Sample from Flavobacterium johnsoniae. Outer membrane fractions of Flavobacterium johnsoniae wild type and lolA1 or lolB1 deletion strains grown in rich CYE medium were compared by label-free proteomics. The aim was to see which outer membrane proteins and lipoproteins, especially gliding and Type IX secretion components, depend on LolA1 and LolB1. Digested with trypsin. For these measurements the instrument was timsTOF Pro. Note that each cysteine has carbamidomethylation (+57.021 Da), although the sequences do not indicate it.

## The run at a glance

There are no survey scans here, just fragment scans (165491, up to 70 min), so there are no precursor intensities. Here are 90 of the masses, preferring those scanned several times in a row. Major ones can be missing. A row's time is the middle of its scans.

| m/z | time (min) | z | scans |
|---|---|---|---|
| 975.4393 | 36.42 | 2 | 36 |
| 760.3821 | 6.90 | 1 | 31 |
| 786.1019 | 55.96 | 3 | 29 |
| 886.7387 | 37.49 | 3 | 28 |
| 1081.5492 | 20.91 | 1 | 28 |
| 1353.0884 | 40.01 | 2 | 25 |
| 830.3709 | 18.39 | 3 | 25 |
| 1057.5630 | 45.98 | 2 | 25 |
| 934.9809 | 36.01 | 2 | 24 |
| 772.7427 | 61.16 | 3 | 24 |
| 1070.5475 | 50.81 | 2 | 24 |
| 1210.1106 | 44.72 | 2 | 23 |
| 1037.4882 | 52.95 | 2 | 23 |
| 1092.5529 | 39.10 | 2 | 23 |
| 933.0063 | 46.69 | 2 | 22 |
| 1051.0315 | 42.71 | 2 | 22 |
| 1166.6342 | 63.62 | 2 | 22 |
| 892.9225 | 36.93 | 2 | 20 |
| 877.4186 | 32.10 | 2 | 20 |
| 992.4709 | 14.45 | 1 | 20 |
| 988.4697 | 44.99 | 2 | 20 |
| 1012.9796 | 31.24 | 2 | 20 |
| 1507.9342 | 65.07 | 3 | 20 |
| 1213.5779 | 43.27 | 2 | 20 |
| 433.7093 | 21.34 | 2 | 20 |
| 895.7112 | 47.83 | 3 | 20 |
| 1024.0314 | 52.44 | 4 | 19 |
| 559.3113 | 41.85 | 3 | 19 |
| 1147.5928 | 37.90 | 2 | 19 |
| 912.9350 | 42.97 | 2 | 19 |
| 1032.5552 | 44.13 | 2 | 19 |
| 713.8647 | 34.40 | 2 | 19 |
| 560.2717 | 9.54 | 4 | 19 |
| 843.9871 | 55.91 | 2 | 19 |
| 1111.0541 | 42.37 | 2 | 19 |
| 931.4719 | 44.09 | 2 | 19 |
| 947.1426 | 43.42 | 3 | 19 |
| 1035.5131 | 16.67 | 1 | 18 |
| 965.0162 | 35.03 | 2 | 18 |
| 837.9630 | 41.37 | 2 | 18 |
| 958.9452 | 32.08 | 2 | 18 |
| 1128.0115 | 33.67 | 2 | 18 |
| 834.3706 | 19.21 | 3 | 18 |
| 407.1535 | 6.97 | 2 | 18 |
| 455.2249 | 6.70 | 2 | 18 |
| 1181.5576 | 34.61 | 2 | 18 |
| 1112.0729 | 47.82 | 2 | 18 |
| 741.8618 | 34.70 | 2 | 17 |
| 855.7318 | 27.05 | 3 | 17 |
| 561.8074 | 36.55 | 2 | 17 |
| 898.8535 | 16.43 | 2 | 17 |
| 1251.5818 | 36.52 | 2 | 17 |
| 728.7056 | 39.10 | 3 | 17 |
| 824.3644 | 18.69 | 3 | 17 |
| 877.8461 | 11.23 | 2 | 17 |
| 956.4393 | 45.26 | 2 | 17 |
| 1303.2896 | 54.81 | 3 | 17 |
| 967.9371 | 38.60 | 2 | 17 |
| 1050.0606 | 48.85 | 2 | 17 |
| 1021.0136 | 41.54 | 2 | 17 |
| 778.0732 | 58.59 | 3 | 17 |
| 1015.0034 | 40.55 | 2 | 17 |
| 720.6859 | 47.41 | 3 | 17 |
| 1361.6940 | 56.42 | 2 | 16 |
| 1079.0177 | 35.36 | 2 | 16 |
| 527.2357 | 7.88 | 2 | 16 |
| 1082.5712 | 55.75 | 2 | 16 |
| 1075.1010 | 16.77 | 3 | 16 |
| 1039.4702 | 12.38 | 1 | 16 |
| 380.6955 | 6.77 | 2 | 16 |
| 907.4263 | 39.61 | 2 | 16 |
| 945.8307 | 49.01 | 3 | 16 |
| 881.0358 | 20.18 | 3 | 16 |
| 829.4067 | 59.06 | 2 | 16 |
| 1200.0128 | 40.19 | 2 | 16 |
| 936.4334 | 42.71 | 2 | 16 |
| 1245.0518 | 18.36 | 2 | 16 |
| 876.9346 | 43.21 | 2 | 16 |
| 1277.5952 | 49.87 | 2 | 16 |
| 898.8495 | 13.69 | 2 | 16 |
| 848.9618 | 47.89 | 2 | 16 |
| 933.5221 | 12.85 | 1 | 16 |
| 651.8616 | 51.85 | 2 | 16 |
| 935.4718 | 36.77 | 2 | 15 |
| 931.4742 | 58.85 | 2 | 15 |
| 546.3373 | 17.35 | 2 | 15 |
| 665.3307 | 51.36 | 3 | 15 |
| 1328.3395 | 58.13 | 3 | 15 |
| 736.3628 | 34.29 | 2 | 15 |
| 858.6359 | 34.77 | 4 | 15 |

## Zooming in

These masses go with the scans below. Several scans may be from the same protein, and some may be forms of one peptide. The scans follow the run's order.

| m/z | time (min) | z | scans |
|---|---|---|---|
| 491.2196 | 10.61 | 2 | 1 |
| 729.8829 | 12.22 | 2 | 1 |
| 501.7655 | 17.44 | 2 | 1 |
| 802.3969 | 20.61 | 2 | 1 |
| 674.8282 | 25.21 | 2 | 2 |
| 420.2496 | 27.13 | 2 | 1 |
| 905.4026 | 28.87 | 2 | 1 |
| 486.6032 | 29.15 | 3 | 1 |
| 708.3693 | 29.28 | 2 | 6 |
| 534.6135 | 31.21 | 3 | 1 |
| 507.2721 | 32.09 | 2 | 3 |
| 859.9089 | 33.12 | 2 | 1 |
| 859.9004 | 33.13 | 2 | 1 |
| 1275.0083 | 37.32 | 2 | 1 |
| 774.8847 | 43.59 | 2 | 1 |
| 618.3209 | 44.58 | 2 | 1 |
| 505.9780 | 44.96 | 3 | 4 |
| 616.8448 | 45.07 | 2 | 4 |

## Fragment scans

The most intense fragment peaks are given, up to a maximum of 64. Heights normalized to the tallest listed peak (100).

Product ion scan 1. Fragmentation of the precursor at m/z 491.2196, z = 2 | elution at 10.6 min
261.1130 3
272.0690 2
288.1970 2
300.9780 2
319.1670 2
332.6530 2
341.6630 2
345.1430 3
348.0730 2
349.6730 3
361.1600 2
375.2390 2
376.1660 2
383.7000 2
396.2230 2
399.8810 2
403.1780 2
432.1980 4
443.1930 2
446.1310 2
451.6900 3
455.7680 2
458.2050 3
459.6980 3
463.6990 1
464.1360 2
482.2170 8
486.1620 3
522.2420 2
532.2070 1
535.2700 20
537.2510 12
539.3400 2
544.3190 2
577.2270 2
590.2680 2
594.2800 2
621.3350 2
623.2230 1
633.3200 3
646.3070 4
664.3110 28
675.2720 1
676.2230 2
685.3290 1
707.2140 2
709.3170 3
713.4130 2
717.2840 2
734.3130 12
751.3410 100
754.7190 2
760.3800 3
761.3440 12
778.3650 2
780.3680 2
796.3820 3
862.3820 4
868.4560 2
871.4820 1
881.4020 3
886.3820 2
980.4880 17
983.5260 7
Assignments: y5²⁺ at 332.65, y3 at 375.24, p-H2O²⁺ at 482.22, y4 at 535.27, y5-H2O at 646.31, y5 at 664.31, b6-H2O at 676.22, y6-NH3 at 734.31, y6 at 751.34, y7-H2O at 862.38
Leading candidate: TESECSLR (near certain, 98%)
From: Transcriptional regulator, BadM/Rrf2 family (SAMN05444388_113105, A0A1M5UD17)

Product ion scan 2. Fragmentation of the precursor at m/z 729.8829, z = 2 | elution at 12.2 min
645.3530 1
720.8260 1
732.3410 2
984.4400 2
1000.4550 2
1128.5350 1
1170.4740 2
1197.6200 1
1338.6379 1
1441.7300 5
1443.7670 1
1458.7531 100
Assignments: y6 at 645.35, b9 at 1000.46, b10 at 1128.54, p at 1458.75
Leading candidate: KLNNENTGEQLAK (very likely, 90%)
From: Molecular chaperone HSP90 family-like protein (Fjoh_2572, A5FGS4)

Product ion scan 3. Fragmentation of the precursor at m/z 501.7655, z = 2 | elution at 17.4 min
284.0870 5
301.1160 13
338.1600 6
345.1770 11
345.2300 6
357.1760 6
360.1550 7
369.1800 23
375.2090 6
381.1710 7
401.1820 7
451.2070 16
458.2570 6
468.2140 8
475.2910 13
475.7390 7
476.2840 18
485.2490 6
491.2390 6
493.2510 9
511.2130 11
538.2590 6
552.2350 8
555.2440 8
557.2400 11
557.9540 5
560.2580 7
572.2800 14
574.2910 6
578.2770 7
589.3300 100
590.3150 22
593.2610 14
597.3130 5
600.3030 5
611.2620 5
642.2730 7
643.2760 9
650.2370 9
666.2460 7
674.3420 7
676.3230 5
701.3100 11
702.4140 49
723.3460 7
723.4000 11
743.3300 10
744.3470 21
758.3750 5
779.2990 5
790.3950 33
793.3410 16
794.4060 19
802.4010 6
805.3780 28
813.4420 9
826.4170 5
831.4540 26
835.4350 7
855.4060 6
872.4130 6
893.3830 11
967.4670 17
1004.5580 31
Assignments: b3-NH3 at 284.09, b3 at 301.12, y3-NH3 at 345.18, NEI internal at 357.18, y4-NH3 at 458.26, y4 at 475.29, p-NH3²⁺ at 493.25, b5-NH3 at 511.21, y5 at 589.33, y6 at 702.41, y7-H2O at 813.44, y7 at 831.45
Leading candidate: GNEINLSQK (near certain, 98%)
From: Molecular chaperone HSP90 family-like protein (Fjoh_2572, A5FGS4)

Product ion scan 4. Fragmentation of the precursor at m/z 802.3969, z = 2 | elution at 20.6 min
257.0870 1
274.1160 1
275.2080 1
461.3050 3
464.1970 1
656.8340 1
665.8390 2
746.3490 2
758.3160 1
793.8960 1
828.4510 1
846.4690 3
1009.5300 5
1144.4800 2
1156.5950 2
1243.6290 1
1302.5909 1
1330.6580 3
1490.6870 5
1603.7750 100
Assignments: y2 at 275.21, y4 at 461.31, y11-H2O²⁺ at 656.83, y11²⁺ at 665.84, b6 at 758.32, y7-H2O at 828.45, y7 at 846.47, y8 at 1009.53, y9 at 1156.60, y10 at 1243.63, y11 at 1330.66, y12 at 1490.69, p at 1603.78
Leading candidate: LCSSFYQQESVKK (near certain, 99%)
From: Molecular chaperone HSP90 family-like protein (Fjoh_2572, A5FGS4)

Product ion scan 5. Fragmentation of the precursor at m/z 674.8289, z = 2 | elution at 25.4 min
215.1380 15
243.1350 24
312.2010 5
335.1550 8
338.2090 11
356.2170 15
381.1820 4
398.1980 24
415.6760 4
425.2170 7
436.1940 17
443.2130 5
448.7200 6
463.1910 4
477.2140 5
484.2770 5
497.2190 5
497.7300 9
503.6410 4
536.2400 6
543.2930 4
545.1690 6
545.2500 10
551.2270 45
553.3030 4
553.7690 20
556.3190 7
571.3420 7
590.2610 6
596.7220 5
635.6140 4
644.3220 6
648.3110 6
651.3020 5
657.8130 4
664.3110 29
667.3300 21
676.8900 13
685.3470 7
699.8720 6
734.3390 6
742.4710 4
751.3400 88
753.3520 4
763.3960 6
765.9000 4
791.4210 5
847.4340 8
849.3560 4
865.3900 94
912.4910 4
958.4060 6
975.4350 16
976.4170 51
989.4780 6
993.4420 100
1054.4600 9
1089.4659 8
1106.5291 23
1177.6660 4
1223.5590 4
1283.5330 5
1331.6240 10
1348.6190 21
Assignments: a2 at 215.14, b2 at 243.14, y2 at 335.16, b3-H2O at 338.21, b3 at 356.22, y3 at 436.19, b4 at 484.28, y8²⁺ at 497.22, y9-NH3²⁺ at 545.25, y4 at 551.23, y9²⁺ at 553.77, y5 at 664.31, b6-H2O at 667.33, b6 at 685.35, y6 at 751.34, y7 at 865.39, y8-H2O at 975.44, y8-NH3 at 976.42, y8 at 993.44, y9 at 1106.53
Leading candidate: ELIQNSIDTCR (near certain, 99%)
From: Molecular chaperone HSP90 family-like protein (Fjoh_2572, A5FGS4)

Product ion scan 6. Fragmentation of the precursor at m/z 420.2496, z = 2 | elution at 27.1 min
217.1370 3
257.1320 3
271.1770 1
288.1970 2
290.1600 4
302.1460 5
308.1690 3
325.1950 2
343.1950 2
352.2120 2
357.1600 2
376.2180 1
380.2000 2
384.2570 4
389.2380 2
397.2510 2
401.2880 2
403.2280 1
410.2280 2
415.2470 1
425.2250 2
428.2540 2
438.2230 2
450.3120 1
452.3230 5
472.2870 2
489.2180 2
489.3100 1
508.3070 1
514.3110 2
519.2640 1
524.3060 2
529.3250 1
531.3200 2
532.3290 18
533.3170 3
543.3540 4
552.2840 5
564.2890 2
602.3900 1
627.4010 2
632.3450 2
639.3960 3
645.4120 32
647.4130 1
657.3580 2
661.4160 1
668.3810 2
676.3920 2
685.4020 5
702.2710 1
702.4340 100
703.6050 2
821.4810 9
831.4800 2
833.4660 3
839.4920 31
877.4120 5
Assignments: y2-NH3 at 271.18, b3-H2O at 290.16, b3 at 308.17, y3-NH3 at 384.26, y3 at 401.29, y4 at 532.33, y5 at 645.41, y6-NH3 at 685.40, y6 at 702.43, p at 839.49
Leading candidate: HGLMLIR (near certain, 99%)
From: Transcriptional regulator, BadM/Rrf2 family (SAMN05444388_113105, A0A1M5UD17)

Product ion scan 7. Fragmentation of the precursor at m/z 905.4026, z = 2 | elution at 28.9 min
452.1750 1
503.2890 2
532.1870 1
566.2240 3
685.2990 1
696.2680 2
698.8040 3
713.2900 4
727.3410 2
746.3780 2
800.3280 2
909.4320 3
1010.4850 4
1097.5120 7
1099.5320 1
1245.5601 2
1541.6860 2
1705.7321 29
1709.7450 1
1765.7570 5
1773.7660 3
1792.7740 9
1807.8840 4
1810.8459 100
Assignments: b4 at 452.18, y4 at 503.29, b5 at 566.22, a6 at 685.30, b6-NH3 at 696.27, b6 at 713.29, y6 at 746.38, b7 at 800.33, y7 at 909.43, y8 at 1010.49, y9 at 1097.51, y13-H2O at 1541.69
Leading candidate: YSNSNFSTYENEINK (near certain, 99%)
From: Molecular chaperone HSP90 family-like protein (Fjoh_2572, A5FGS4)

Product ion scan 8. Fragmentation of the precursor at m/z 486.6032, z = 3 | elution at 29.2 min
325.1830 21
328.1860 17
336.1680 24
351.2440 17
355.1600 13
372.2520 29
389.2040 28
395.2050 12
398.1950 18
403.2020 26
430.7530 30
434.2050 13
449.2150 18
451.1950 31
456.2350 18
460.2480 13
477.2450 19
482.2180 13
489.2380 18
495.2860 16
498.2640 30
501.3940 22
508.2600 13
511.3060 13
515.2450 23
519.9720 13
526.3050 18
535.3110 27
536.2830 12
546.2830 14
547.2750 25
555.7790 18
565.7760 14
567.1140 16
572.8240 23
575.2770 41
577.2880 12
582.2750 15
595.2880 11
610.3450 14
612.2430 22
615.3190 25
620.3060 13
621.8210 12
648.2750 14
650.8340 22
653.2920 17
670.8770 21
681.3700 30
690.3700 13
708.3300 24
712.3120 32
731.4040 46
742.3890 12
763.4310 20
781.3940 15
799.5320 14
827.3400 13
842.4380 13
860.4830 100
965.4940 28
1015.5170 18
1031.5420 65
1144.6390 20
Assignments: VDI internal at 328.19, y7²⁺ at 430.75, y10²⁺ at 572.82, y11-NH3²⁺ at 621.82, y12-H2O²⁺ at 670.88, y6 at 763.43, y7 at 860.48, y9 at 1031.54, y10 at 1144.64
Leading candidate: VVDIGNPDIYKPK (very likely, 90%)
From: Molecular chaperone HSP90 family-like protein (Fjoh_2572, A5FGS4)

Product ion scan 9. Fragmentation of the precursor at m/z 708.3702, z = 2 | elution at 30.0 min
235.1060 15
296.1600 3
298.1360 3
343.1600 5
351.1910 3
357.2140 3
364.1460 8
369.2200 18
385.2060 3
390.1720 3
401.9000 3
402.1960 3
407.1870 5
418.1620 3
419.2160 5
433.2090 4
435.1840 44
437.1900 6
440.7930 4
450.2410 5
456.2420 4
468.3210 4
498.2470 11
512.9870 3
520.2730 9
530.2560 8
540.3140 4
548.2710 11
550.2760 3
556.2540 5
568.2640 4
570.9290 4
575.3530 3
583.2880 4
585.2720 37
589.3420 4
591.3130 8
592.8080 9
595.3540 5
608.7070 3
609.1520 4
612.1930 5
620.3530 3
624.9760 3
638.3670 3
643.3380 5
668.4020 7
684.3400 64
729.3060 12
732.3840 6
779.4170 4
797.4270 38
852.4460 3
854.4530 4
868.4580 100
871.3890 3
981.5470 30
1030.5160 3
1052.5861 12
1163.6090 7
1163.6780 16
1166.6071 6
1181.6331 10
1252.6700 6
Assignments: b2 at 235.11, b3 at 364.15, AEAI internal at 385.21, b4 at 435.18, y4 at 498.25, a5 at 520.27, b5-H2O at 530.26, b5 at 548.27, y5 at 585.27, y11²⁺ at 591.31, y6 at 684.34, b7 at 732.38, y7-H2O at 779.42, y7 at 797.43, y8 at 868.46, y9 at 981.55, y10 at 1052.59, y11-H2O at 1163.61, y11 at 1181.63, y12 at 1252.67
Leading candidate: YAEAIALVSEGHR (near certain, 99%)
From: Molecular chaperone HSP90 family-like protein (Fjoh_2572, A5FGS4)

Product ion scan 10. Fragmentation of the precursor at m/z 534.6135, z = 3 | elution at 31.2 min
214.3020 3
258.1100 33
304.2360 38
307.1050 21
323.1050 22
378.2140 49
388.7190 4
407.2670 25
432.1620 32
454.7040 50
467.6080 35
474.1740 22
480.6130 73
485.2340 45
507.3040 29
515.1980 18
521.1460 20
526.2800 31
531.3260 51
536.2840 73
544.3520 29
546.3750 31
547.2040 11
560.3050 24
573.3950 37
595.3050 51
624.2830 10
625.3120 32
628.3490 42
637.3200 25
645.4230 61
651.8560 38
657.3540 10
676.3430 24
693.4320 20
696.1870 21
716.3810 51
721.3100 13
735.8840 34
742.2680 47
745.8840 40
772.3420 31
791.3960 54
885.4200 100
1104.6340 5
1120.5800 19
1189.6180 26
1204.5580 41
Assignments: y4 at 531.33, y10²⁺ at 595.31, y11²⁺ at 651.86, y12²⁺ at 716.38, y13-H2O²⁺ at 735.88, y10 at 1189.62
Leading candidate: IGEIADTEELVKER (toss-up, 60%); other (toss-up, 40%)
From: Molecular chaperone HSP90 family-like protein (Fjoh_2572, A5FGS4), if the peptide is right

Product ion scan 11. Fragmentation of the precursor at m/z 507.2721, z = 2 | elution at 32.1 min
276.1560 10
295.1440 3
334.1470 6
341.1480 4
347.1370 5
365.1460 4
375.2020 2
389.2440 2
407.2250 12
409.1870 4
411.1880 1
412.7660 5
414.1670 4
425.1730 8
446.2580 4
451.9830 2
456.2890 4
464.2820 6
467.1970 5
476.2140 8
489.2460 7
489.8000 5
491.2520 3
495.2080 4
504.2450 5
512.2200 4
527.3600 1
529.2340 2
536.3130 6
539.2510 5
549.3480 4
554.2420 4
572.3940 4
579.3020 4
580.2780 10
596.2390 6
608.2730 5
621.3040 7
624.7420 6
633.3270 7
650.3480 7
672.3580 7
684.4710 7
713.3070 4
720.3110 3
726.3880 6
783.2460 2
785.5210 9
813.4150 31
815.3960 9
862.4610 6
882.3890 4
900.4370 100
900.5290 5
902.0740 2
Assignments: y2 at 276.16, SYN-H2O internal at 347.14, SYN internal at 365.15, NFI internal at 375.20, y3 at 389.24, NFIE internal at 504.25, y4 at 536.31, b5-NH3 at 608.27, y5-NH3 at 633.33, y5 at 650.35, y6 at 813.42, y7 at 900.44
Leading candidate: ISYNFIEK (near certain, 99%)
From: Molecular chaperone HSP90 family-like protein (Fjoh_2572, A5FGS4)

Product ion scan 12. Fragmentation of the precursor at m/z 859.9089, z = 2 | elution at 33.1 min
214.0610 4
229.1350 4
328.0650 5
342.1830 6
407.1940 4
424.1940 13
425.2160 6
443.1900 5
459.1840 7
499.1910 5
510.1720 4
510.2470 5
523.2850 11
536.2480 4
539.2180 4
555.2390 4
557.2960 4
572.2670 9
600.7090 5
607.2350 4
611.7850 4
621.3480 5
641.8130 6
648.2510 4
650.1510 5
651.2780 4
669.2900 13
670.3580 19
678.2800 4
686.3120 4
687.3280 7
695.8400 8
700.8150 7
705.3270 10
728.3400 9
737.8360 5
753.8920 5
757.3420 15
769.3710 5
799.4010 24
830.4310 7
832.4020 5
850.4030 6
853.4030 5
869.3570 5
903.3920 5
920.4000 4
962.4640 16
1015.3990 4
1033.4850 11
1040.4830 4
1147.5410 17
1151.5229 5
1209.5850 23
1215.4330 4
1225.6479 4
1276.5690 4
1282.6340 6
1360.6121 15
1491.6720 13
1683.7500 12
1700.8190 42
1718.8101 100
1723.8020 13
Assignments: b3 at 342.18, y3-NH3 at 407.19, b4-H2O at 425.22, NNTE internal at 459.18, y4 at 523.29, b5-NH3 at 555.24, b5 at 572.27, b6-NH3 at 669.29, y5 at 670.36, b6 at 686.31, y12-NH3²⁺ at 737.84, b7 at 757.34, y6 at 799.40, b8-NH3 at 903.39, b8 at 920.40, y7 at 962.46, y8 at 1033.49, y9 at 1147.54, y10 at 1276.57, y11-NH3 at 1360.61, y12 at 1491.67, p at 1718.81
Leading candidate: LNNTENAYEFVNYK (near certain, 99%)
From: Molecular chaperone HSP90 family-like protein (Fjoh_2572, A5FGS4)

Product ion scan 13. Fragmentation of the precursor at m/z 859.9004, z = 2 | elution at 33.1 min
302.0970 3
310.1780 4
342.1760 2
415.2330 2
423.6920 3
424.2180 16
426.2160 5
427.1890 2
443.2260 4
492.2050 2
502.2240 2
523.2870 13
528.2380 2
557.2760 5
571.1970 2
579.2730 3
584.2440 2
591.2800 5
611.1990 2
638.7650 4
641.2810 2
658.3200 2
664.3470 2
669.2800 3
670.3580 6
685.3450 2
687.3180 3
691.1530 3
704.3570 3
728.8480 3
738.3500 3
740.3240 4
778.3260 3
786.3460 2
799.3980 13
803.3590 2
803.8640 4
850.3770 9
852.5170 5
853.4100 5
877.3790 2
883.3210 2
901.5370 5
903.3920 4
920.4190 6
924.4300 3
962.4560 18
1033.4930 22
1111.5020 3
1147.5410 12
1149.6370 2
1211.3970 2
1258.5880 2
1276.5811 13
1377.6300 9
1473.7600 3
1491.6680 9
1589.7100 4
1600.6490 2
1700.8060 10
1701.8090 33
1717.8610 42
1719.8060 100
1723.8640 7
Same precursor as scan 12 and at about the same time. Shared peaks include that scan's y4, y5, y6, y7, y8, y9, y10 and y12.
Assignments: y2 at 310.18, b3 at 342.18, y3 at 424.22, b4 at 443.23, y4 at 523.29, b6-NH3 at 669.28, y5 at 670.36, b7-NH3 at 740.32, y6 at 799.40, y13²⁺ at 803.36, y13²⁺ iso1 at 803.86, b8-NH3 at 903.39, b8 at 920.42, y7 at 962.46, y8 at 1033.49, y9 at 1147.54, y10-H2O at 1258.59, y10 at 1276.58, y11 at 1377.63, y12 at 1491.67
Leading candidate: LNNTENAYEFVNYK (near certain, 99%)
From: Molecular chaperone HSP90 family-like protein (Fjoh_2572, A5FGS4)

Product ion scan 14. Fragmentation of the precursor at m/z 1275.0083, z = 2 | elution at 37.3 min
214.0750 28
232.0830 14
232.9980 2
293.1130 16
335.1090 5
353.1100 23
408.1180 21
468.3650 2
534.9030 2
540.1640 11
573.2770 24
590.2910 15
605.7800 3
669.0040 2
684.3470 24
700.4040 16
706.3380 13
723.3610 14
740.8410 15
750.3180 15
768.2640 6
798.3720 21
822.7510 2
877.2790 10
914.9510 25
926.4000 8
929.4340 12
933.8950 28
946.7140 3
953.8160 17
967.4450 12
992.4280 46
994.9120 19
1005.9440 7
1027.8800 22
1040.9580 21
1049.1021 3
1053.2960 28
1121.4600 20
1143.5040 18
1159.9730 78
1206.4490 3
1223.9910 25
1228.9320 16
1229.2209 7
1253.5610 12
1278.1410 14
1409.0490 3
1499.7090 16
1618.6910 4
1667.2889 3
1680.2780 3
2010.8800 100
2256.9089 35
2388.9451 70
Assignments: nothing assigned
Leading candidate: no peptide assigned

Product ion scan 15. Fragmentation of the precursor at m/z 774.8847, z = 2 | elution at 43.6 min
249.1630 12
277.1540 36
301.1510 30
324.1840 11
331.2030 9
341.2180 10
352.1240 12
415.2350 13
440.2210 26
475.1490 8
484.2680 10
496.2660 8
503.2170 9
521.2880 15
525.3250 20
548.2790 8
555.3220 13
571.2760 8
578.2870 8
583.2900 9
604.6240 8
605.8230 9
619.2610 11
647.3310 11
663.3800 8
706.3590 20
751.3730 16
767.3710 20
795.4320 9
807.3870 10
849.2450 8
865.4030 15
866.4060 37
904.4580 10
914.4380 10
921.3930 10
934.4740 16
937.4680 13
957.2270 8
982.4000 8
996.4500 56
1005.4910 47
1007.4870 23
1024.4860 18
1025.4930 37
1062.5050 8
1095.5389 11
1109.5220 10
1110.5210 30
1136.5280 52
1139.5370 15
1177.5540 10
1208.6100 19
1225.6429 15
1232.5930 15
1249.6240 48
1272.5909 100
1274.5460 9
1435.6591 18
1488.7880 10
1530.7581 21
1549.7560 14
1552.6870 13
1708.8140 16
Assignments: a2 at 249.16, b2 at 277.15, b3 at 440.22, y6 at 751.37, y7 at 865.40, y8 at 996.45, y9 at 1109.52, y10 at 1272.59, y11 at 1435.66
Leading candidate: IYYLMNDDFINK (very likely, 90%)
From: Molecular chaperone HSP90 family-like protein (Fjoh_2572, A5FGS4)
Probably mixed in: SNVIMTCNWLVGR (2+), giving b3 at 301.15, y8 at 1005.49, y9 at 1136.53, y10 at 1249.62

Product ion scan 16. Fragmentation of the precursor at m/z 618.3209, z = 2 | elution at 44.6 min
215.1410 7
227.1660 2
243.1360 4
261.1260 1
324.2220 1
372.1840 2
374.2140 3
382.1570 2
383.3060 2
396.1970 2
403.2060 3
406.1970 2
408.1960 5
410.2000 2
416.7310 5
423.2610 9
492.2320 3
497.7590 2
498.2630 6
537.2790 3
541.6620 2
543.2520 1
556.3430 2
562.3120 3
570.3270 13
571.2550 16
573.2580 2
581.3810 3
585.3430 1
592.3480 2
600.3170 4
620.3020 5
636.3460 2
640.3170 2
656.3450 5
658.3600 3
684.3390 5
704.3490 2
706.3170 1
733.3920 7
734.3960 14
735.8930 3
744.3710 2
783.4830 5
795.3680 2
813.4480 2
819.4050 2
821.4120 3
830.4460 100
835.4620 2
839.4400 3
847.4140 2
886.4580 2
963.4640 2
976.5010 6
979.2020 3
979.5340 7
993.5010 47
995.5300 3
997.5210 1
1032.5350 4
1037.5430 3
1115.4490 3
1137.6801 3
Assignments: a2 at 215.14, b2 at 243.14, b3 at 406.20, y3 at 423.26, y4 at 570.33, YPYF internal at 571.26, PYFYL internal at 684.34, y5 at 733.39, b6-H2O at 795.37, y6 at 830.45, y7 at 993.50
Leading candidate: EIYPYFYLK (near certain, 99%)
From: Molecular chaperone HSP90 family-like protein (Fjoh_2572, A5FGS4)

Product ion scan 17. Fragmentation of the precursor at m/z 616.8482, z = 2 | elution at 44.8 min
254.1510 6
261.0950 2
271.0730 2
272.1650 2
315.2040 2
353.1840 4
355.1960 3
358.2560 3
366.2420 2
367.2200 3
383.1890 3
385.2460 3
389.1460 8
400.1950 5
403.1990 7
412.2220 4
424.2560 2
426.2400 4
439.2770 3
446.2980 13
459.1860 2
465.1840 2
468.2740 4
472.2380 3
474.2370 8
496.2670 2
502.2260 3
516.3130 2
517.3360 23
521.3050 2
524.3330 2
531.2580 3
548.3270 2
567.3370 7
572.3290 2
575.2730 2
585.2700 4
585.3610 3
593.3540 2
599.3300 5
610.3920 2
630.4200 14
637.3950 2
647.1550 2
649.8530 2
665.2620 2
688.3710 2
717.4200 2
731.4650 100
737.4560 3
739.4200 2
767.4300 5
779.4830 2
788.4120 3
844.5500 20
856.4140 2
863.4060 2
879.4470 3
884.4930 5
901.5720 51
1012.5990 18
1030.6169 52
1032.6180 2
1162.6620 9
Assignments: y7²⁺ at 366.24, GITI internal at 385.25, b4 at 389.15, y4 at 446.30, y5 at 517.34, y11-H2O²⁺ at 572.33, b6-H2O at 585.27, y6 at 630.42, y7 at 731.47, y8 at 844.55, b9-H2O at 856.41, y9 at 901.57, y10-H2O at 1012.60, y10 at 1030.62
Leading candidate: AMEGITIASLVK (near certain, 99%)
From: Transcriptional regulator, BadM/Rrf2 family (SAMN05444388_113105, A0A1M5UD17)

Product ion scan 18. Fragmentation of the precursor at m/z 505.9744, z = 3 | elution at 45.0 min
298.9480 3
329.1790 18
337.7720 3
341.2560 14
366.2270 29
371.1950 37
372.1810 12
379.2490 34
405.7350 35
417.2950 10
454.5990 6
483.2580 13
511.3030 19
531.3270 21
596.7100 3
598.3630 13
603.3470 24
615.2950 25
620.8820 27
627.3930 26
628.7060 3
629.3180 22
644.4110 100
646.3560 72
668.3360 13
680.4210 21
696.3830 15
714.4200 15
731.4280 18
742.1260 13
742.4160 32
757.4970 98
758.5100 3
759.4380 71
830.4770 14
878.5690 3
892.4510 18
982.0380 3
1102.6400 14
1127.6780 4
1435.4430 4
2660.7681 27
Assignments: LEQ internal at 371.20, y6²⁺ at 379.25, y4 at 531.33, b10-H2O²⁺ at 598.36, y10²⁺ at 620.88, y5-NH3 at 627.39, b5-NH3 at 629.32, y5 at 644.41, b5 at 646.36, b6-NH3 at 742.42, y6 at 757.50, b6 at 759.44, y9 at 1127.68
Leading candidate: KFLEQILLDLKR (very likely, 90%)
From: Transcriptional regulator, BadM/Rrf2 family (SAMN05444388_113105, A0A1M5UD17)

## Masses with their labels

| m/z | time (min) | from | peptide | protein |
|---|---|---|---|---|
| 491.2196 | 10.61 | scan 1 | TESECSLR | Transcriptional regulator, BadM/Rrf2 family (A0A1M5UD17) |
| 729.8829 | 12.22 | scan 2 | KLNNENTGEQLAK | Molecular chaperone HSP90 family-like protein (A5FGS4) |
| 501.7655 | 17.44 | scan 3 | GNEINLSQK | Molecular chaperone HSP90 family-like protein (A5FGS4) |
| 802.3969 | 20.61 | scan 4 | LCSSFYQQESVKK | Molecular chaperone HSP90 family-like protein (A5FGS4) |
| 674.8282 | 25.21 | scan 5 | ELIQNSIDTCR | Molecular chaperone HSP90 family-like protein (A5FGS4) |
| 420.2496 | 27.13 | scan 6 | HGLMLIR | Transcriptional regulator, BadM/Rrf2 family (A0A1M5UD17) |
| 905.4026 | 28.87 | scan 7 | YSNSNFSTYENEINK | Molecular chaperone HSP90 family-like protein (A5FGS4) |
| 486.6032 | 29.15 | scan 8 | VVDIGNPDIYKPK | Molecular chaperone HSP90 family-like protein (A5FGS4) |
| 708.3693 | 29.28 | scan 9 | YAEAIALVSEGHR | Molecular chaperone HSP90 family-like protein (A5FGS4) |
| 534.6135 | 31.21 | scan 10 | IGEIADTEELVKER (uncertain) | Molecular chaperone HSP90 family-like protein (A5FGS4), if the peptide is right |
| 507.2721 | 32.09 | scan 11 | ISYNFIEK | Molecular chaperone HSP90 family-like protein (A5FGS4) |
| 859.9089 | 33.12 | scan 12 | LNNTENAYEFVNYK | Molecular chaperone HSP90 family-like protein (A5FGS4) |
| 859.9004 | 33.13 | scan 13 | LNNTENAYEFVNYK | Molecular chaperone HSP90 family-like protein (A5FGS4) |
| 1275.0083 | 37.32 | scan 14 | no label | - |
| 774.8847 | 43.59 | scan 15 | IYYLMNDDFINK | Molecular chaperone HSP90 family-like protein (A5FGS4) |
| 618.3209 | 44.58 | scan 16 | EIYPYFYLK | Molecular chaperone HSP90 family-like protein (A5FGS4) |
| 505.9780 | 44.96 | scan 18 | KFLEQILLDLKR | Transcriptional regulator, BadM/Rrf2 family (A0A1M5UD17) |
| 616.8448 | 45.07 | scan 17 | AMEGITIASLVK | Transcriptional regulator, BadM/Rrf2 family (A0A1M5UD17) |

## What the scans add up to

- Scans 1, 6, 17 and 18: 4 peptides of Transcriptional regulator, BadM/Rrf2 family (SAMN05444388_113105, A0A1M5UD17). These scans cover residues 39-50, 105-119 and 125-136 of its 137 residues.
- Scans 2, 3, 4, 5, 7, 8, 9, 11, 12, 13, 15 and 16: 11 peptides of Molecular chaperone HSP90 family-like protein (Fjoh_2572, A5FGS4). These scans cover residues 144-169, 329-339, 382-394, 555-566, 570-578, 637-657, 665-687 and 797-811 of its 881 residues. Scan 10 may belong here too.